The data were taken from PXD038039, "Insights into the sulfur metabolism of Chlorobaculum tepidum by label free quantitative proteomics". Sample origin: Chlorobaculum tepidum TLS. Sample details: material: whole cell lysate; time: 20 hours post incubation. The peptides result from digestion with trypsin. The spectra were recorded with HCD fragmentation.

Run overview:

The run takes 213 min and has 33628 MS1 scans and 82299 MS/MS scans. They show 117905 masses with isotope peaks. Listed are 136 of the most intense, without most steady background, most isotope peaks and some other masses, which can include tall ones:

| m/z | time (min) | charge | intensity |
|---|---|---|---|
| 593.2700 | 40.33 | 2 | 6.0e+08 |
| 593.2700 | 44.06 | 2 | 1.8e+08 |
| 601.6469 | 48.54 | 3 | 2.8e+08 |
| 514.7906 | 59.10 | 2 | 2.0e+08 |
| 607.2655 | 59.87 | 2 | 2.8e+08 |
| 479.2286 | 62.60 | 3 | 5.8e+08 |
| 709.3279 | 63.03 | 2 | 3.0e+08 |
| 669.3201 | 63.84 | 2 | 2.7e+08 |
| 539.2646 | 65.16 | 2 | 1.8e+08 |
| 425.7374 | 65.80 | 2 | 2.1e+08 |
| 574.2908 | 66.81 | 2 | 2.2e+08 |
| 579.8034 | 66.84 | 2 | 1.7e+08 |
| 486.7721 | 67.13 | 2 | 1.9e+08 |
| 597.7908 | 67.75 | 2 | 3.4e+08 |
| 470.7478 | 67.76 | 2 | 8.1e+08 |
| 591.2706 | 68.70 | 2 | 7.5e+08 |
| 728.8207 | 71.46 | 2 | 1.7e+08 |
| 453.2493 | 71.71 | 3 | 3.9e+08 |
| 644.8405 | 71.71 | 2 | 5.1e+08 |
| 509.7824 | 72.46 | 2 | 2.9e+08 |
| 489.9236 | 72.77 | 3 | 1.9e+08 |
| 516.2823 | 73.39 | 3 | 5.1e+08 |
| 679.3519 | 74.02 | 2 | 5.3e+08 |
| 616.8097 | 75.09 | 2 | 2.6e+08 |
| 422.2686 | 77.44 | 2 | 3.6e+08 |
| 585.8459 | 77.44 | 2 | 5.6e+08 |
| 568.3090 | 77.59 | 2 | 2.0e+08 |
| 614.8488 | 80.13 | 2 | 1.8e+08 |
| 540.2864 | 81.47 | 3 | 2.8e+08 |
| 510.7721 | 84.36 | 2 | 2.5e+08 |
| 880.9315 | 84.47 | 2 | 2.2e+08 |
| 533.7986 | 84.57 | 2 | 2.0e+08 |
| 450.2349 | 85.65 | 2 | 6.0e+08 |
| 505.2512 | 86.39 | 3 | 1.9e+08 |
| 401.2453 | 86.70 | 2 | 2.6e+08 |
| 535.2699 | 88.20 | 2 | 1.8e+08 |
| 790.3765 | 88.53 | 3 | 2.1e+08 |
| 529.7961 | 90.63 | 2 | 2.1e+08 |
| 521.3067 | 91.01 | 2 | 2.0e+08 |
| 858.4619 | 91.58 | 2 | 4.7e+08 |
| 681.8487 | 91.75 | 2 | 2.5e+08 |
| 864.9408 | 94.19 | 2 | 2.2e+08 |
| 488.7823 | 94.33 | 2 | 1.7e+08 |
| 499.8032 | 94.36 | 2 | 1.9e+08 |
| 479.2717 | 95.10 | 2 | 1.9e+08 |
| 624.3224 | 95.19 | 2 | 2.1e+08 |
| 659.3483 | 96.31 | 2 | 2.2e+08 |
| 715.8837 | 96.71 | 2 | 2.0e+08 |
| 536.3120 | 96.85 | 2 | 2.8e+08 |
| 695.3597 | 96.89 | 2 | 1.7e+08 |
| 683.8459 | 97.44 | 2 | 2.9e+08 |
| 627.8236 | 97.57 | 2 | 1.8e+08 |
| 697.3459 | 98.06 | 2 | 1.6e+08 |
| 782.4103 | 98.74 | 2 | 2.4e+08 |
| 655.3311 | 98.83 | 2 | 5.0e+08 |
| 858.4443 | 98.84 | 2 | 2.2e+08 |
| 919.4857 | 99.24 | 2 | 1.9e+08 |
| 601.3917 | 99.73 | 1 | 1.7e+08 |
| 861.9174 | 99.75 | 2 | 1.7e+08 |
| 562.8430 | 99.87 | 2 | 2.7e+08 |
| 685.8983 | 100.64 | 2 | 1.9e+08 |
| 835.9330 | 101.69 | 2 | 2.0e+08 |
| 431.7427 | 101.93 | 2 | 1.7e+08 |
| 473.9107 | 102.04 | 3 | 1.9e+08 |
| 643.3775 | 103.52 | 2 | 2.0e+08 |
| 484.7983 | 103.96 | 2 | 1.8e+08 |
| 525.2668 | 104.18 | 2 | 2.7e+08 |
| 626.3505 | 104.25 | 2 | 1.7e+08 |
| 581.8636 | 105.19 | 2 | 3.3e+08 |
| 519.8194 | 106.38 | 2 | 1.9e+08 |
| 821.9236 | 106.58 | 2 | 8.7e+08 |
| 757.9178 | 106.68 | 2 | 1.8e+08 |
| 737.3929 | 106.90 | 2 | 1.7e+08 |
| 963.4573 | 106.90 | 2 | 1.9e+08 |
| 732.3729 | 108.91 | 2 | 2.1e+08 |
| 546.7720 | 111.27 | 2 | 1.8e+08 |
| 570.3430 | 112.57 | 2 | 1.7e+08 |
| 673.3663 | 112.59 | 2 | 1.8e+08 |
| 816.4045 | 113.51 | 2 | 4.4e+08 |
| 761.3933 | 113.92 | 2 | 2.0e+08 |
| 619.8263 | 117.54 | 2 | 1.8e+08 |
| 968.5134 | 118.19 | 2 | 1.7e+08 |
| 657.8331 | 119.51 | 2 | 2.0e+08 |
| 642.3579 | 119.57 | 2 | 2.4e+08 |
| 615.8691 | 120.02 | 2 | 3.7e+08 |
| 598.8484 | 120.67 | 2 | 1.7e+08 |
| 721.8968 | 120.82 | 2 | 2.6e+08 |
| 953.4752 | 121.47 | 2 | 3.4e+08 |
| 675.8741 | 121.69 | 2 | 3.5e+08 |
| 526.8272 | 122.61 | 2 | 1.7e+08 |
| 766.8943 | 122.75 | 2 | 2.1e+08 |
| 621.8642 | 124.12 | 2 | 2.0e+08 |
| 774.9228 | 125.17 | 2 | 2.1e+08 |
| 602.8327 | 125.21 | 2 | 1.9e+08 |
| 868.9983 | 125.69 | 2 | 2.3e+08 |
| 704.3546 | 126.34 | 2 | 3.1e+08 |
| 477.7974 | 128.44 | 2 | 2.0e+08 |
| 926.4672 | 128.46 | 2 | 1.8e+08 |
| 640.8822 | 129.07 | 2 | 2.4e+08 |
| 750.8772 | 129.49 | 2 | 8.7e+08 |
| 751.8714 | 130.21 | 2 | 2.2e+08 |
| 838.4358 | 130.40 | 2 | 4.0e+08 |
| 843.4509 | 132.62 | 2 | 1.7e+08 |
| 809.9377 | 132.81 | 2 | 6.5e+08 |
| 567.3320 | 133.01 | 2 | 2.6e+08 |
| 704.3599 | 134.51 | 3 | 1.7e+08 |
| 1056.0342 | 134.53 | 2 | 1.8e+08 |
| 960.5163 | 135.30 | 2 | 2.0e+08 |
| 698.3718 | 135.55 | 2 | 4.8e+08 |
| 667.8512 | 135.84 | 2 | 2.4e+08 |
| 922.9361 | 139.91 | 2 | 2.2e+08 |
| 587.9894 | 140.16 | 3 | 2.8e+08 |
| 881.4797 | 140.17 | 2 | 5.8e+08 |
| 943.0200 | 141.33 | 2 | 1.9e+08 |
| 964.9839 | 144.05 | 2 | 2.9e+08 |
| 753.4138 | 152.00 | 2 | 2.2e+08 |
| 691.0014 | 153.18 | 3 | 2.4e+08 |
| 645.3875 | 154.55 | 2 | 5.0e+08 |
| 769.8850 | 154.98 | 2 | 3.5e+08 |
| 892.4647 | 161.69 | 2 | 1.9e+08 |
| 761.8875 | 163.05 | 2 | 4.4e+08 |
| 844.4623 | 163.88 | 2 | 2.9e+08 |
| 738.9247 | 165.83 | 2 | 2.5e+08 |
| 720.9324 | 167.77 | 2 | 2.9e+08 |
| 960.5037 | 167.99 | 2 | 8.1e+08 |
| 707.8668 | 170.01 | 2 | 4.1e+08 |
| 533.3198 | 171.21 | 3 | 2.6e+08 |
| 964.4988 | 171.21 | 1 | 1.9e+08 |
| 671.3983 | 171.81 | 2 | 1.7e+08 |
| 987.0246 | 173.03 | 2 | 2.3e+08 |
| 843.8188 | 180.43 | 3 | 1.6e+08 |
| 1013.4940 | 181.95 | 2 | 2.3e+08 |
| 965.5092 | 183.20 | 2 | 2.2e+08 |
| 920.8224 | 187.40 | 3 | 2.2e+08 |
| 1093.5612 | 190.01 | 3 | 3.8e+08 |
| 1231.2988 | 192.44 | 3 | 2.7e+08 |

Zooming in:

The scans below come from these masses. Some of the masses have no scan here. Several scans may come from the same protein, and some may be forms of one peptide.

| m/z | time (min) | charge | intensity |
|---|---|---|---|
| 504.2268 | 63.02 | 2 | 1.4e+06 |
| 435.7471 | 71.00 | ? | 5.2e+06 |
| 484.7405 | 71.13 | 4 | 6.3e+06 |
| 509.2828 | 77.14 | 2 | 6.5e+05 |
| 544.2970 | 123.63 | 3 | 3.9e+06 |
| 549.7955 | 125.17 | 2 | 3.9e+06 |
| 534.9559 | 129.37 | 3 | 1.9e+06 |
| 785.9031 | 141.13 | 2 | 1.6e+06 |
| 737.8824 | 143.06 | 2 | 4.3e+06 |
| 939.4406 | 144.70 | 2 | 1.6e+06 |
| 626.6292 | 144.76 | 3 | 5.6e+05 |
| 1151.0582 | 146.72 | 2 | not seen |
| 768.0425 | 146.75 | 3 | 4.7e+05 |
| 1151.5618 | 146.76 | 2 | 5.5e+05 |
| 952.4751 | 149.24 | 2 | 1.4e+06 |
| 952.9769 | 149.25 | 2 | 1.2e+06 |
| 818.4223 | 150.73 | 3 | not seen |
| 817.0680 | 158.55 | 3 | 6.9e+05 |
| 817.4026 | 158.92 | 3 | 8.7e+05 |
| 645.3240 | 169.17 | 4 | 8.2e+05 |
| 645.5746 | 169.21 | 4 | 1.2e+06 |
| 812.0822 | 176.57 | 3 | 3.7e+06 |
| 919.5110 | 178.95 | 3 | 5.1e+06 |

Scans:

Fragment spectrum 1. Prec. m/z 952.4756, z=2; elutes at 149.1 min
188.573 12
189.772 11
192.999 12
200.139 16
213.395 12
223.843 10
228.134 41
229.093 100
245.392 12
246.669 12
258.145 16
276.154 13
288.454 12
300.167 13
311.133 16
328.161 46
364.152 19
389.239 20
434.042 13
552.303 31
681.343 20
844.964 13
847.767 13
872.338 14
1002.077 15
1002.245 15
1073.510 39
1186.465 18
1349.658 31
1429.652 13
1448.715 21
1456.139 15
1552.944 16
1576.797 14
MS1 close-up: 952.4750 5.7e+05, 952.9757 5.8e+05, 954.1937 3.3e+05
First choice: NGGVQVYLGTYAEYLEK
Match confidence: almost certain, 99%
Peak identities: VQ-CO internal (200.139), VQ internal (228.134), b3 (229.093), y2-H2O (258.145), y2 (276.154), a4 (300.167), b4-NH3 (311.133), b4 (328.161), YAE internal (364.152), y3 (389.239), y4 (552.303), y5 (681.343), y9 (1073.510), y11 (1349.658), y12 (1448.715), y13 (1576.797)

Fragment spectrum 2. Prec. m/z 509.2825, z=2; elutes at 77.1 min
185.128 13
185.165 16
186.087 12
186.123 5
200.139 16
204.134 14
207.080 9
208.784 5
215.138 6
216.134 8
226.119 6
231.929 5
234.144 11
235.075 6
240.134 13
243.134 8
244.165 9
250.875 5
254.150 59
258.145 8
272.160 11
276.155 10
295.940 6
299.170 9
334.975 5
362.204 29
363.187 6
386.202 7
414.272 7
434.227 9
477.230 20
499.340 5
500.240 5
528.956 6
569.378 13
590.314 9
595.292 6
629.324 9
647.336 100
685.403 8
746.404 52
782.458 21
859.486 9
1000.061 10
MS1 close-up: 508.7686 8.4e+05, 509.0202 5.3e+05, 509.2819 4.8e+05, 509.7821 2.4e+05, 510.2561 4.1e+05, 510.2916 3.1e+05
First choice: ASLVGLN[+0.9840]GTGK
Match confidence: almost certain, 98%
Peak identities: y2-H2O (186.123), y2 (204.134), a3 (244.165), b3-H2O (254.150), b3 (272.160), y4 (362.204), y5 (477.230), y6 (590.314), y7-H2O (629.324), y7 (647.336), y8 (746.404), y9 (859.486)

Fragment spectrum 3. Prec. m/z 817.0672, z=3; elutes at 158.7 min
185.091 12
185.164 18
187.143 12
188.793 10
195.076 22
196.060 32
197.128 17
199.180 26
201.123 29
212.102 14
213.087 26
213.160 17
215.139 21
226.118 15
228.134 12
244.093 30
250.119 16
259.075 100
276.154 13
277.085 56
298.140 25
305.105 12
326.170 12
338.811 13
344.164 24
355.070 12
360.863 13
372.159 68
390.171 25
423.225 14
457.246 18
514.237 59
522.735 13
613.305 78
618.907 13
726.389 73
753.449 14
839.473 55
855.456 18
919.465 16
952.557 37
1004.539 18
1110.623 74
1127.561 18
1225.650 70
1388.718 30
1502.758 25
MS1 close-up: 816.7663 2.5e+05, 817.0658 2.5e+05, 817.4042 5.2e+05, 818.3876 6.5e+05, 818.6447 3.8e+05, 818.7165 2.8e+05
First choice: EM[+15.9949]LIDSLENYDGTLLIVSHDR
Match confidence: almost certain, 99%
Peak identities: IV-CO internal (185.164), TL-CO internal (187.143), TL-H2O internal (197.128), SL internal (201.123), b2-CH4SO (213.087), IV internal (213.160), TL internal (215.139), EN internal (244.093), b2-H2O (259.075), b2 (277.085), b3-CH4SO (326.170), b3-H2O (372.159), b3 (390.171), y4 (514.237), y5 (613.305), y6 (726.389), y7 (839.473), y8 (952.557), y10 (1110.623), y11 (1225.650), y12 (1388.718), y13 (1502.758)

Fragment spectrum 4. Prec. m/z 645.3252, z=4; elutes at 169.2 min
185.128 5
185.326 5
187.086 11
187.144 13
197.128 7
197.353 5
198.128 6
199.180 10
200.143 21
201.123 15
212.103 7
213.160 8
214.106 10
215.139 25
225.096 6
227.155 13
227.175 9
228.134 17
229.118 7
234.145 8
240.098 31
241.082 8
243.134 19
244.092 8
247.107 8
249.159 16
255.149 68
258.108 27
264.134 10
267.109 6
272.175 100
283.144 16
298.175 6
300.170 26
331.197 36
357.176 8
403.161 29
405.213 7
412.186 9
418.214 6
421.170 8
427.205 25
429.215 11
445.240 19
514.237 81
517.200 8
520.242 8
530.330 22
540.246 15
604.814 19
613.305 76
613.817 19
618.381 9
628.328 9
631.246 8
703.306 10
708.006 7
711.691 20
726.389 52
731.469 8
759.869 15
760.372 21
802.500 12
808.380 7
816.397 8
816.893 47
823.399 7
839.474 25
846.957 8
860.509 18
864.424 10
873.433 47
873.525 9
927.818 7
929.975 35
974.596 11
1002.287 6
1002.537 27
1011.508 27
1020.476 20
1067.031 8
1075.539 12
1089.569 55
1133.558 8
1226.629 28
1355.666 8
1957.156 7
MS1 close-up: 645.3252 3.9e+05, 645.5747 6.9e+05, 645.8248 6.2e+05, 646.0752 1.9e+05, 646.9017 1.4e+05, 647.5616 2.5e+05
First choice: WLEQYLLNYEHSYLIVSHDR
Match confidence: almost certain, 99%
Peak identities: LL-CO internal (199.180), IV internal (213.160), y3^2+ (214.106), LE-CO internal (215.139), HS internal (225.096), LL internal (227.175), LN internal (228.134), EQ-H2O internal (240.098), LE internal (243.134), EQ internal (258.108), EH internal (267.109), a2 (272.175), b2 (300.170), EQY-H2O internal (403.161), QYL internal (405.213), EQY internal (421.170), y3 (427.205), b3 (429.215), y4 (514.237), YEHS internal (517.200), LNYE internal (520.242), b4-NH3 (540.246), y10-H2O^2+ (604.814), y5 (613.305), y10^2+ (613.817), b5-NH3 (703.306), y6 (726.389), y12^2+ (759.869), y18^3+ (760.372), y13-NH3^2+ (808.380), b6-NH3 (816.397), y13^2+ (816.893), y7 (839.474), y14-H2O^2+ (864.424), y14^2+ (873.433), y15^2+ (929.975), y8 (1002.537), y16^2+ (1011.508), y17-NH3^2+ (1067.031), y17^2+ (1075.539), y9 (1089.569), y10 (1226.629), y11 (1355.666)

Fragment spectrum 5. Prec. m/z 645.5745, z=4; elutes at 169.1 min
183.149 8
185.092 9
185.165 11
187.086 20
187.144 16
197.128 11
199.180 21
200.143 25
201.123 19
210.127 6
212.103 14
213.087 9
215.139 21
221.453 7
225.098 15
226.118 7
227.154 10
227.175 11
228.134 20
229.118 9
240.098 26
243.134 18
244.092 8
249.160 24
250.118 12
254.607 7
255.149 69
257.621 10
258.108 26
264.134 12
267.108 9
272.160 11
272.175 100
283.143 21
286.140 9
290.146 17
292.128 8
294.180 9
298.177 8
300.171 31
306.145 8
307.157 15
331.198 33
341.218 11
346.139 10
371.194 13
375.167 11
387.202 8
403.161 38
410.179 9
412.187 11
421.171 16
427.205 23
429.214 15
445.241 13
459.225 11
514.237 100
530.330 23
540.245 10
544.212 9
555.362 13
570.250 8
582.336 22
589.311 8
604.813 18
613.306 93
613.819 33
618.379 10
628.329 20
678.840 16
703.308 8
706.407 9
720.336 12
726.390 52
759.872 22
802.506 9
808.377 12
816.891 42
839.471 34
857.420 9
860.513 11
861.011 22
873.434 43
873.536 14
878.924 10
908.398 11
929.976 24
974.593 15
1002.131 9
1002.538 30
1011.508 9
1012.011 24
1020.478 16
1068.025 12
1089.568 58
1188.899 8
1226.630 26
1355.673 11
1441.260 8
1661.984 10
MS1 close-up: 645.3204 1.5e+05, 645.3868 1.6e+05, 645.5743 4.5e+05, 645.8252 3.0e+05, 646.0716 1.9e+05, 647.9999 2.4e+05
First choice: WLEQYLLNYEHSYLIVSHDR with an M+1 precursor
Match confidence: almost certain, 99%
Peak identities: LL-CO internal (199.180), LE-CO internal (215.139), HS internal (225.098), LL internal (227.175), LN internal (228.134), EQ-H2O internal (240.098), LE internal (243.134), y4^2+ (257.621), EQ internal (258.108), QY-CO internal (264.134), EH internal (267.108), a2 (272.175), y2 (290.146), QY internal (292.128), b2 (300.171), y5^2+ (307.157), LLN internal (341.218), LEQ internal (371.194), EQY-H2O internal (403.161), y3-NH3 (410.179), EQY internal (421.171), y3 (427.205), b3 (429.214), y4 (514.237), b4-NH3 (540.245), NYEH internal (544.212), y10-H2O^2+ (604.813), y5 (613.306), y10^2+ (613.819), b5-NH3 (703.308), b5 (720.336), y6 (726.390), y12^2+ (759.872), y13-NH3^2+ (808.377), y13^2+ (816.891), y7 (839.471), y14^2+ (873.434), y15^2+ (929.976), y8 (1002.538), y16^2+ (1011.508), y16^2+ isotope (1012.011), b17-NH3^2+ (1068.025), y9 (1089.568), y10 (1226.630), y11 (1355.673)

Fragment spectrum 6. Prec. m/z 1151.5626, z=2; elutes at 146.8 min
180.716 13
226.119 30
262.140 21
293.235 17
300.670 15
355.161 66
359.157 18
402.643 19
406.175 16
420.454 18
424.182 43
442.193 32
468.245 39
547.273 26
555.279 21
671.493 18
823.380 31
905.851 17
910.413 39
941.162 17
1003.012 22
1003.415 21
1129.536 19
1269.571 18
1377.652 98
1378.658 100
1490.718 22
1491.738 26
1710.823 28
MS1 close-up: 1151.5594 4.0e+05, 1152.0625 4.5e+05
First choice: SSTTTIGYLPQEISFEGDLDK with an M+1 precursor
Match confidence: highly likely, 90%
Peak identities: y2 (262.140), PQE internal (355.161), b4-H2O (359.157), LPQE internal (468.245), y5 (547.273), PQEIS internal (555.279), y7 (823.380), y8 (910.413), y12 (1377.652), y12 isotope (1378.658), y13 (1490.718), y15 (1710.823)

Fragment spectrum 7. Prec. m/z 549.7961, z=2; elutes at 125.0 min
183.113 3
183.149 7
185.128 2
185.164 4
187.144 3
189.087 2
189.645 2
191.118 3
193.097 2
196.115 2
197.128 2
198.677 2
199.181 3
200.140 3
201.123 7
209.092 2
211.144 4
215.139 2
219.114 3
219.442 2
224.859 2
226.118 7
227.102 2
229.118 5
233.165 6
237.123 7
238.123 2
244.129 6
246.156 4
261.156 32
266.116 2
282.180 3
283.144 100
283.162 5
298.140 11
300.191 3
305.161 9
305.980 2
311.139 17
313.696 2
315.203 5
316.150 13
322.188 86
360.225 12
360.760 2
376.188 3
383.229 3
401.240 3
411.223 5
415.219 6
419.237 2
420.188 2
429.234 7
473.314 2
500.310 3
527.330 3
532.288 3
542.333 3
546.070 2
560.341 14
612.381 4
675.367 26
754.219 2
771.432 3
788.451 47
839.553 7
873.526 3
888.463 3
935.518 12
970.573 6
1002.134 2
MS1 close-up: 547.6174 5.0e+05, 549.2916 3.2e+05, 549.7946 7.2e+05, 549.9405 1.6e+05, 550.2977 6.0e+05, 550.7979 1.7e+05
First choice: YFLDSLVNK
Match confidence: almost certain, 99%
Peak identities: SL-H2O internal (183.113), SL internal (201.123), LD internal (229.118), y2-NH3 (244.129), y2 (261.156), SLV-H2O internal (282.180), a2 (283.144), LDS-H2O internal (298.140), SLV internal (300.191), b2 (311.139), LDS internal (316.150), y3 (360.225), FLD internal (376.188), DSLV internal (415.219), LDSL internal (429.234), y5-H2O (542.333), y5 (560.341), y6 (675.367), y7-NH3 (771.432), y7 (788.451), y8 (935.518)

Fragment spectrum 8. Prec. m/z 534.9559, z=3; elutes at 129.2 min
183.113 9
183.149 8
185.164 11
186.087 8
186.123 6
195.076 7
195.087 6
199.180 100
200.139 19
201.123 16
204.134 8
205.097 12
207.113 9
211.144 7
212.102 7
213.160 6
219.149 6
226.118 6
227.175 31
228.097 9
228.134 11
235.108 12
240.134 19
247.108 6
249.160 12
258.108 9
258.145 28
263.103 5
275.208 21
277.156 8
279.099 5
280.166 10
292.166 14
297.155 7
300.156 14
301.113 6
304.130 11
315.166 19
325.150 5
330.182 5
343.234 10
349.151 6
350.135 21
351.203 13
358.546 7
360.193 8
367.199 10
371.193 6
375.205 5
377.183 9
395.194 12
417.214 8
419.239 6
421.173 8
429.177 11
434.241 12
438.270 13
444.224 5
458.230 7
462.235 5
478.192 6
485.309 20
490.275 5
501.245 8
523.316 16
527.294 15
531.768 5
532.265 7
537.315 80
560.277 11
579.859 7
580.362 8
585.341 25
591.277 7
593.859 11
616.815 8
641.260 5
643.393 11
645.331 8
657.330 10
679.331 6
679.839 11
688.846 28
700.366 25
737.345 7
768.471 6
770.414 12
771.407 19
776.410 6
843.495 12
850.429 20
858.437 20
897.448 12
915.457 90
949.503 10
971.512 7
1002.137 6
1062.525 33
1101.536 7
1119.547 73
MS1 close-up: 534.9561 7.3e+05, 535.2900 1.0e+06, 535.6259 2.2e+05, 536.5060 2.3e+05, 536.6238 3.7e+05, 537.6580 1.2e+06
First choice: ILSGLGFGSADFYKK
Match confidence: almost certain, 99%
Peak identities: LS-H2O internal (183.113), a2 (199.180), LS internal (201.123), GF internal (205.097), b2 (227.175), GLG internal (228.134), DF-CO internal (235.108), LSG-H2O internal (240.134), LSG internal (258.145), DF internal (263.103), y2 (275.208), YK internal (292.166), SGLG internal (315.166), GFGS internal (349.151), GLGF internal (375.205), SADF internal (421.173), y3 (438.270), y8^2+ (458.230), y9^2+ (531.768), y10^2+ (560.277), y4 (585.341), y11^2+ (616.815), y12^2+ (645.331), y13-H2O^2+ (679.839), y13^2+ (688.846), y5 (700.366), y6 (771.407), y7 (858.437), y8-H2O (897.448), y8 (915.457), y9 (1062.525), y10-H2O (1101.536), y10 (1119.547)

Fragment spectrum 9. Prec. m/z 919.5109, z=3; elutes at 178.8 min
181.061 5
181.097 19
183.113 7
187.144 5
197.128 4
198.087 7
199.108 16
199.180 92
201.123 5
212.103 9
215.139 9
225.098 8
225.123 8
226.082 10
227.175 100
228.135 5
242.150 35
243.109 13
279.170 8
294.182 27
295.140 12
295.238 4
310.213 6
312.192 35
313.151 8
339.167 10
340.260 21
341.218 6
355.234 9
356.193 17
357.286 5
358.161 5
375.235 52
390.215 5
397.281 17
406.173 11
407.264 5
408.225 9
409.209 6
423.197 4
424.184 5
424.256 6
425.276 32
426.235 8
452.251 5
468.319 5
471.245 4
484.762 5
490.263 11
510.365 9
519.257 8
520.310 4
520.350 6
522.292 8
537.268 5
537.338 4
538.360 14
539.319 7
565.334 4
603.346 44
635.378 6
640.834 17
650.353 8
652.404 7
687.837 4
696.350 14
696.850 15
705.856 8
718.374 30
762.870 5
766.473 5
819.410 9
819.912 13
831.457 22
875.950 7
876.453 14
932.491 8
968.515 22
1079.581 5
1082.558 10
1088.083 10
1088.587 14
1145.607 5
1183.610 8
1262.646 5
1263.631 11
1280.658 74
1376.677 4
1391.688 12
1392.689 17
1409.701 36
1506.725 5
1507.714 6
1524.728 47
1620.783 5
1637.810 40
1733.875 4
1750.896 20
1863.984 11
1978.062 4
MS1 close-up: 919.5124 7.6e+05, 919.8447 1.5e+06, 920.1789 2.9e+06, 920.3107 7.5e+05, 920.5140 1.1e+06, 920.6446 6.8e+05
First choice: LLLQNPTLLLLDEPTNHLDIDSLR
Match confidence: almost certain, 99%
Peak identities: PT-H2O internal (181.097), SL-H2O internal (183.113), TL-CO internal (187.144), TL-H2O internal (197.128), PT internal (199.108), a2 (199.180), SL internal (201.123), NP internal (212.103), TL internal (215.139), b2 (227.175), LQ internal (242.150), QN internal (243.109), PTL-H2O internal (294.182), NPT-H2O internal (295.140), PTL internal (312.192), NPT internal (313.151), b3 (340.260), LLQ internal (355.234), LQN internal (356.193), LDE internal (358.161), y3 (375.235), PTLL internal (425.276), NPTL internal (426.235), b4 (468.319), LLDE internal (471.245), y8^2+ (484.762), y4 (490.263), PTLLL internal (538.360), b5-NH3 (565.334), y5 (603.346), y11^2+ (640.834), y12-H2O^2+ (696.350), y12-H2O^2+ isotope (696.850), y6 (718.374), y13^2+ (762.870), y14^2+ (819.410), y14^2+ isotope (819.912), y7 (831.457), y15^2+ (875.950), y15^2+ isotope (876.453), y16^2+ (932.491), y8 (968.515), y19-NH3^2+ (1079.581), y9 (1082.558), y19^2+ (1088.083), y19^2+ isotope (1088.587), y10 (1183.610), y11-H2O (1262.646), y11-NH3 (1263.631), y11 (1280.658), y12-H2O (1391.688), y12-H2O isotope (1392.689), y12 (1409.701), y13-H2O (1506.725), y13-NH3 (1507.714), y13 (1524.728), y14-NH3 (1620.783), y14 (1637.810), y15-NH3 (1733.875), y15 (1750.896), y16 (1863.984)

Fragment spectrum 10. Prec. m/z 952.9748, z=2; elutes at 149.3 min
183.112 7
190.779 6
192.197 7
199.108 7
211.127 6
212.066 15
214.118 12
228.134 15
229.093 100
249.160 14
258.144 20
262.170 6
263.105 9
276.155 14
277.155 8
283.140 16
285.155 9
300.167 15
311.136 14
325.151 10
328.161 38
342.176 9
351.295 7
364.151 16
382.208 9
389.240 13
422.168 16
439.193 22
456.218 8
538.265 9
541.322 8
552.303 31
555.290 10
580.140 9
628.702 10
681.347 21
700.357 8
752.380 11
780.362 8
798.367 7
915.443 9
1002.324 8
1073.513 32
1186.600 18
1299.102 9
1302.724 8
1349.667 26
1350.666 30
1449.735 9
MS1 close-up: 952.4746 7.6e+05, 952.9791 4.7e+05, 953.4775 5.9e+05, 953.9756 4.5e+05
First choice: NGGVQVYLGTYAEYLEK with an M+1 precursor
Match confidence: almost certain, 99%
Peak identities: b3-NH3 (212.066), GGV internal (214.118), VQ internal (228.134), b3 (229.093), YL-CO internal (249.160), y2-H2O (258.144), y2 (276.155), YL internal (277.155), GVQ internal (285.155), a4 (300.167), b4-NH3 (311.136), b4 (328.161), GGVQ internal (342.176), YAE internal (364.151), y3 (389.240), b5-NH3 (439.193), b5 (456.218), b6-NH3 (538.265), y4 (552.303), b6 (555.290), y5 (681.347), y6 (752.380), y7 (915.443), y9 (1073.513), y10 (1186.600), y11 (1349.667), y11 isotope (1350.666)

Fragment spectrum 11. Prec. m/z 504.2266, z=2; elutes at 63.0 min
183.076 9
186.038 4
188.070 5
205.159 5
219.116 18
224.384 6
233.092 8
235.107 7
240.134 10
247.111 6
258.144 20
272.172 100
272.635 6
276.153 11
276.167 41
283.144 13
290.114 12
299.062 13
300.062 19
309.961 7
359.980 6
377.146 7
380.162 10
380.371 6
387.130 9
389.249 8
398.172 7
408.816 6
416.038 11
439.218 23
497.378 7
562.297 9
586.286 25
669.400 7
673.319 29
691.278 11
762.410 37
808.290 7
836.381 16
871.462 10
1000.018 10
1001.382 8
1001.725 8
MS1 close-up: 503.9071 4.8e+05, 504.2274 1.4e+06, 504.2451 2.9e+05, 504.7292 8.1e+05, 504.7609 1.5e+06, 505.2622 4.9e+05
First choice: GNYSFYEK
Match confidence: almost certain, 99%
Peak identities: y2-H2O (258.144), y2 (276.153), YSF-H2O internal (380.162), YSF internal (398.172), y3 (439.218), y4 (586.286), y5 (673.319), y6 (836.381)

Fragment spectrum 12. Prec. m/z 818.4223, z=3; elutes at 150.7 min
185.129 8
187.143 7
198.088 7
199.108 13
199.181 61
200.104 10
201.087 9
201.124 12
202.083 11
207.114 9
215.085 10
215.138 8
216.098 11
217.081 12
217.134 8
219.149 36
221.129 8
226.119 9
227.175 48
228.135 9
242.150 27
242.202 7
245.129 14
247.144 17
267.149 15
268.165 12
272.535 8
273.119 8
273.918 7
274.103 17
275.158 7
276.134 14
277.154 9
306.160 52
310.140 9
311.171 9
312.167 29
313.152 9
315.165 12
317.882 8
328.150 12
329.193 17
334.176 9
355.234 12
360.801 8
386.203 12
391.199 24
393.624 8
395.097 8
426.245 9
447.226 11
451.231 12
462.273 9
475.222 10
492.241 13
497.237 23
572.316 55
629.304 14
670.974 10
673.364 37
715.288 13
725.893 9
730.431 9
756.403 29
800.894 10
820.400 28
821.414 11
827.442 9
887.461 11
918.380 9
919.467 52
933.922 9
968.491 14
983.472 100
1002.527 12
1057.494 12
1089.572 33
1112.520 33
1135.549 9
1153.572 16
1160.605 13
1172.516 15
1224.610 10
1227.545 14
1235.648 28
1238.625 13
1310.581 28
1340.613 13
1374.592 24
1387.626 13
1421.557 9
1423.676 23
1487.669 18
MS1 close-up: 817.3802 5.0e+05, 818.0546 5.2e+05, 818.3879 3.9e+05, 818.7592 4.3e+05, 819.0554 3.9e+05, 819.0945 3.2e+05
First choice: ILLQASNLLIM[+15.9949]DEPTNHLDMR
Match confidence: highly likely, 90%
Peak identities: a2 (199.181), b2 (227.175), ASN internal (273.119), y2 (306.160), EPT-H2O internal (310.140), PTN internal (313.152), SNL internal (315.165), EPT internal (328.150), LLQ internal (355.234), ASNL internal (386.203), y8^2+ (492.241), y8 (983.472), y18^2+ (1057.494), y9 (1112.520), y10 (1227.545), y11-CH4SO (1310.581), y11 (1374.592), y12-CH4SO (1423.676), y12 (1487.669)
Probably co-isolated: VFSEGSFPTEFAGIYM[+15.9949]TPAQTR, 3+, precursor 818.05. Ions: b2 (247.144), b3 (334.176), y5 (572.316), y6 (673.364), y7 (820.400), y10 (1153.572), y11 (1224.610)

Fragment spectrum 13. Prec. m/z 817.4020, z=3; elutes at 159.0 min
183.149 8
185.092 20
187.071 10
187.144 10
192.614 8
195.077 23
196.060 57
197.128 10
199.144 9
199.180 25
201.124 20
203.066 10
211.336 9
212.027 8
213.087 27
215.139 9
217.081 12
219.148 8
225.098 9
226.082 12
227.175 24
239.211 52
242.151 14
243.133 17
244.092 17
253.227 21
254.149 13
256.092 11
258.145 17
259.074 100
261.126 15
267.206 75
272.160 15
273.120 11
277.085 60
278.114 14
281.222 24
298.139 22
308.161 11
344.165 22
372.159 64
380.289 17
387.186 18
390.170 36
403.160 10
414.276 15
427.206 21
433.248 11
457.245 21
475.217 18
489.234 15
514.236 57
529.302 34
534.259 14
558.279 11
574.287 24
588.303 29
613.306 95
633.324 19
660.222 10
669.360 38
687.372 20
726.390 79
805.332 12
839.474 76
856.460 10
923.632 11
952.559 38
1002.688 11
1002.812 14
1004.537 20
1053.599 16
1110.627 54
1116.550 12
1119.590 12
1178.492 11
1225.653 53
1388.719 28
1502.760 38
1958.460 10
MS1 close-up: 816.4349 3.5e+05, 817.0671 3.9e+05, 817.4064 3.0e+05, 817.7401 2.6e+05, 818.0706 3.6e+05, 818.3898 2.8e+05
First choice: EM[+15.9949]LIDSLENYDGTLLIVSHDR with an M+1 precursor
Match confidence: almost certain, 99%
Peak identities: TL-CO internal (187.144), TL-H2O internal (197.128), LI-CO internal (199.180), SL internal (201.124), DS internal (203.066), b2-CH4SO (213.087), TL internal (215.139), SH internal (225.098), EN-H2O internal (226.082), LI internal (227.175), LE internal (243.133), EN internal (244.092), GTL-H2O internal (254.149), b2-H2O (259.074), M[+15.9949]L internal (261.126), GTL internal (272.160), y2-NH3 (273.120), b2 (277.085), NY internal (278.114), b3-H2O (372.159), DGTL internal (387.186), b3 (390.170), y3 (427.206), y4 (514.236), y5 (613.306), y6 (726.390), y7 (839.474), y8 (952.559), y9 (1053.599), y10 (1110.627), y11 (1225.653), y12 (1388.719), y13 (1502.760)

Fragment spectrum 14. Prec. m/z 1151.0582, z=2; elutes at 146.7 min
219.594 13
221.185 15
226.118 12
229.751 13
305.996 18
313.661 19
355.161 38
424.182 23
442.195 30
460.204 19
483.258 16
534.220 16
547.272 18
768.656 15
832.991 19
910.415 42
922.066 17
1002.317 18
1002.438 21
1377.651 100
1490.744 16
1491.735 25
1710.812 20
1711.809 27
First choice: SSTTTIGYLPQEISFEGDLDK
Match confidence: highly likely, 90%
Peak identities: PQE internal (355.161), b5-H2O (460.204), y5 (547.272), y8 (910.415), y12 (1377.651), y13 (1490.744), y13 isotope (1491.735), y15 (1710.812), y15 isotope (1711.809)

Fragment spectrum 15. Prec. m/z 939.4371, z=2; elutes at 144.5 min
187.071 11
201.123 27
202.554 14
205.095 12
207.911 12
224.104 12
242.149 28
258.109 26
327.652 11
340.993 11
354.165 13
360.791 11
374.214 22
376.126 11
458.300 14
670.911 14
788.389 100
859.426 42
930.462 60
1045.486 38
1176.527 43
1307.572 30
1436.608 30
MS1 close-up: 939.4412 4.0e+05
First choice: SILQEMMDAAPTSEAQR
Match confidence: almost certain, 99%
Peak identities: DA internal (187.071), b2 (201.123), LQ internal (242.149), QE internal (258.109), y3 (374.214), y7 (788.389), y8 (859.426), y9 (930.462), y10 (1045.486), y11 (1176.527), y12 (1307.572), y13 (1436.608)

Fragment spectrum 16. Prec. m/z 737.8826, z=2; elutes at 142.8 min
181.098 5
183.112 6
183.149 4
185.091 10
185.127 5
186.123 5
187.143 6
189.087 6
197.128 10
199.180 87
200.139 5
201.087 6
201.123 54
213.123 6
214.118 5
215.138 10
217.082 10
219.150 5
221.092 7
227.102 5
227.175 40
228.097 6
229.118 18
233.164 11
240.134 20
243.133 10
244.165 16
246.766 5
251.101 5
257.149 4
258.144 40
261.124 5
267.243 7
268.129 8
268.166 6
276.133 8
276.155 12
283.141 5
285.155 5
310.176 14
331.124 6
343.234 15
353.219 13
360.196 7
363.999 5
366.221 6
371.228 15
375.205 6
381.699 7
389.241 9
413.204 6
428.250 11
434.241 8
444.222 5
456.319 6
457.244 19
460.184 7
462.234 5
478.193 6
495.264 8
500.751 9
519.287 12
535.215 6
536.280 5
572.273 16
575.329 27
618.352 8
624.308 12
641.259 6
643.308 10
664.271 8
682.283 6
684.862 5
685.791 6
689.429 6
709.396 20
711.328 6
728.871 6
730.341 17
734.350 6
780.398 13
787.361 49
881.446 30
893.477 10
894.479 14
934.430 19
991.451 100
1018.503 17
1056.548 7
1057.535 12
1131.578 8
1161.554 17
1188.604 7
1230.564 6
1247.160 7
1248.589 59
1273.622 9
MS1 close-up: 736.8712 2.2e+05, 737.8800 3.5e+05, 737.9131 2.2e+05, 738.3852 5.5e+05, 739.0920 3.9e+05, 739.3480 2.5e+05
Relative to scan 8, this peptide measures about 128.10 Da lighter. Shared peaks include scan 8's b2. Shifted by that mass: scan 8's y3 to 310.176 (y2 here), y4 to 457.244 (y3 here), y5 to 572.273 (y4 here), y6 to 643.308 (y5 here), y7 to 730.341 (y6 here).
First choice: ILSGLGFGSADFYK
Match confidence: almost certain, 99%
Peak identities: LS-H2O internal (183.112), a2 (199.180), LS internal (201.123), b2 (227.175), LSG-H2O internal (240.134), LSG internal (258.144), y2 (310.176), GSAD internal (331.124), a4 (343.234), b4-H2O (353.219), b4 (371.228), GLGF internal (375.205), y3 (457.244), y4 (572.273), y5 (643.308), parent-H2O^2+ (728.871), y6 (730.341), y7 (787.361), y8 (934.430), y9 (991.451), y11 (1161.554), y12 (1248.589)

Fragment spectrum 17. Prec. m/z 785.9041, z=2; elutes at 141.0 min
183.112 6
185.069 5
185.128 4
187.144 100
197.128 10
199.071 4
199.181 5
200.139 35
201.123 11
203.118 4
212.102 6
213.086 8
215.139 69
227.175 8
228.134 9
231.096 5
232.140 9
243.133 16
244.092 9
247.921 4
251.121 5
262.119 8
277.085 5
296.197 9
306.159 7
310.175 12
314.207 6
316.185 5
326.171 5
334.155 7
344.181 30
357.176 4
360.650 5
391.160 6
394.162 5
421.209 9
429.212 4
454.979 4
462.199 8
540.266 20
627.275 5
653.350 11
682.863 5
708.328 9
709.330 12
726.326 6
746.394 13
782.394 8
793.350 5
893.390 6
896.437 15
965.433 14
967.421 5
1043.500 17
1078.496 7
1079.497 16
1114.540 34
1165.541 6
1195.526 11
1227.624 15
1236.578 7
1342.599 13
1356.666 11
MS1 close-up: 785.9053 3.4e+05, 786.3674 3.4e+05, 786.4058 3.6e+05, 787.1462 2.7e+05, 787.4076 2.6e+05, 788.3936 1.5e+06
First choice: TLEIAFNEITEYK
Match confidence: almost certain, 99%
Peak identities: IA internal (185.128), a2 (187.144), b2-H2O (197.128), TE-H2O internal (213.086), b2 (215.139), TE internal (231.096), LE internal (243.133), NE internal (244.092), FN internal (262.119), y2 (310.175), a3 (316.185), b3-H2O (326.171), b3 (344.181), NEI internal (357.176), FNE internal (391.160), TEY internal (394.162), y3-H2O (421.209), AFNE internal (462.199), y4 (540.266), y5 (653.350), y6 (782.394), y7 (896.437), y8 (1043.500), y9 (1114.540), y10 (1227.624), y11 (1356.666)

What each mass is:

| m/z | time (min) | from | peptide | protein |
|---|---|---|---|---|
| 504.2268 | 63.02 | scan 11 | GNYSFYEK | ABC transporter, ATP-binding protein (Q8KFF2) |
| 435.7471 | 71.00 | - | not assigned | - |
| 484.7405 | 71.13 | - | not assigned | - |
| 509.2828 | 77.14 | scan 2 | ASLVGLN[+0.9840]GTGK | ABC transporter, ATP-binding protein (Q8KFF2) |
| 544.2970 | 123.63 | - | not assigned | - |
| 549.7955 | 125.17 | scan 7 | YFLDSLVNK | ABC transporter, ATP-binding protein (Q8KFF2) |
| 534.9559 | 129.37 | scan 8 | ILSGLGFGSADFYKK | ABC transporter, ATP-binding protein (Q8KFF2) |
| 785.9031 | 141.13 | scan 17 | TLEIAFNEITEYK | ABC transporter, ATP-binding protein (Q8KFF2) |
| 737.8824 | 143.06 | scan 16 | ILSGLGFGSADFYK | ABC transporter, ATP-binding protein (Q8KFF2) |
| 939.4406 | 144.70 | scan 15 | SILQEMMDAAPTSEAQR | ABC transporter, ATP-binding protein (Q8KFF2) |
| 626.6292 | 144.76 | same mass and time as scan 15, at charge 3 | SILQEMMDAAPTSEAQR | ABC transporter, ATP-binding protein (Q8KFF2) |
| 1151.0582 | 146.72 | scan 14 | SSTTTIGYLPQEISFEGDLDK | ABC transporter, ATP-binding protein (Q8KFF2) |
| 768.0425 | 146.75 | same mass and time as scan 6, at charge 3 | SSTTTIGYLPQEISFEGDLDK with an M+1 precursor | ABC transporter, ATP-binding protein (Q8KFF2) |
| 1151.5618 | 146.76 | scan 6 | SSTTTIGYLPQEISFEGDLDK with an M+1 precursor | ABC transporter, ATP-binding protein (Q8KFF2) |
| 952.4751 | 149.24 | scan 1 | NGGVQVYLGTYAEYLEK | ABC transporter, ATP-binding protein (Q8KFF2) |
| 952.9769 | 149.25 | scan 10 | NGGVQVYLGTYAEYLEK with an M+1 precursor | ABC transporter, ATP-binding protein (Q8KFF2) |
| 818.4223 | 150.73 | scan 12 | ILLQASNLLIM[+15.9949]DEPTNHLDMR | ABC transporter, ATP-binding protein (Q8KFF2) |
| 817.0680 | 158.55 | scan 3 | EM[+15.9949]LIDSLENYDGTLLIVSHDR | ABC transporter, ATP-binding protein (Q8KFF2) |
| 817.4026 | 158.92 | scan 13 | EM[+15.9949]LIDSLENYDGTLLIVSHDR with an M+1 precursor | ABC transporter, ATP-binding protein (Q8KFF2) |
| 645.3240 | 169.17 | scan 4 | WLEQYLLNYEHSYLIVSHDR | ABC transporter, ATP-binding protein (Q8KFF2) |
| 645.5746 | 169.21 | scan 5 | WLEQYLLNYEHSYLIVSHDR with an M+1 precursor | ABC transporter, ATP-binding protein (Q8KFF2) |
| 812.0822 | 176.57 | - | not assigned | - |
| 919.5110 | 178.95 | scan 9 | LLLQNPTLLLLDEPTNHLDIDSLR | ABC transporter, ATP-binding protein (Q8KFF2) |

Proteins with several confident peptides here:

- Scans 1, 2, 3, 4, 5, 6, 7, 8, 9, 10, 11, 12, 13, 14, 15, 16 and 17: 13 peptides of ABC transporter, ATP-binding protein (CT0375, Q8KFF2). These scans cover residues 30-40, 65-85, 153-167, 184-227, 237-257, 420-436, 472-492, 495-524 and 530-546 of its 651 residues.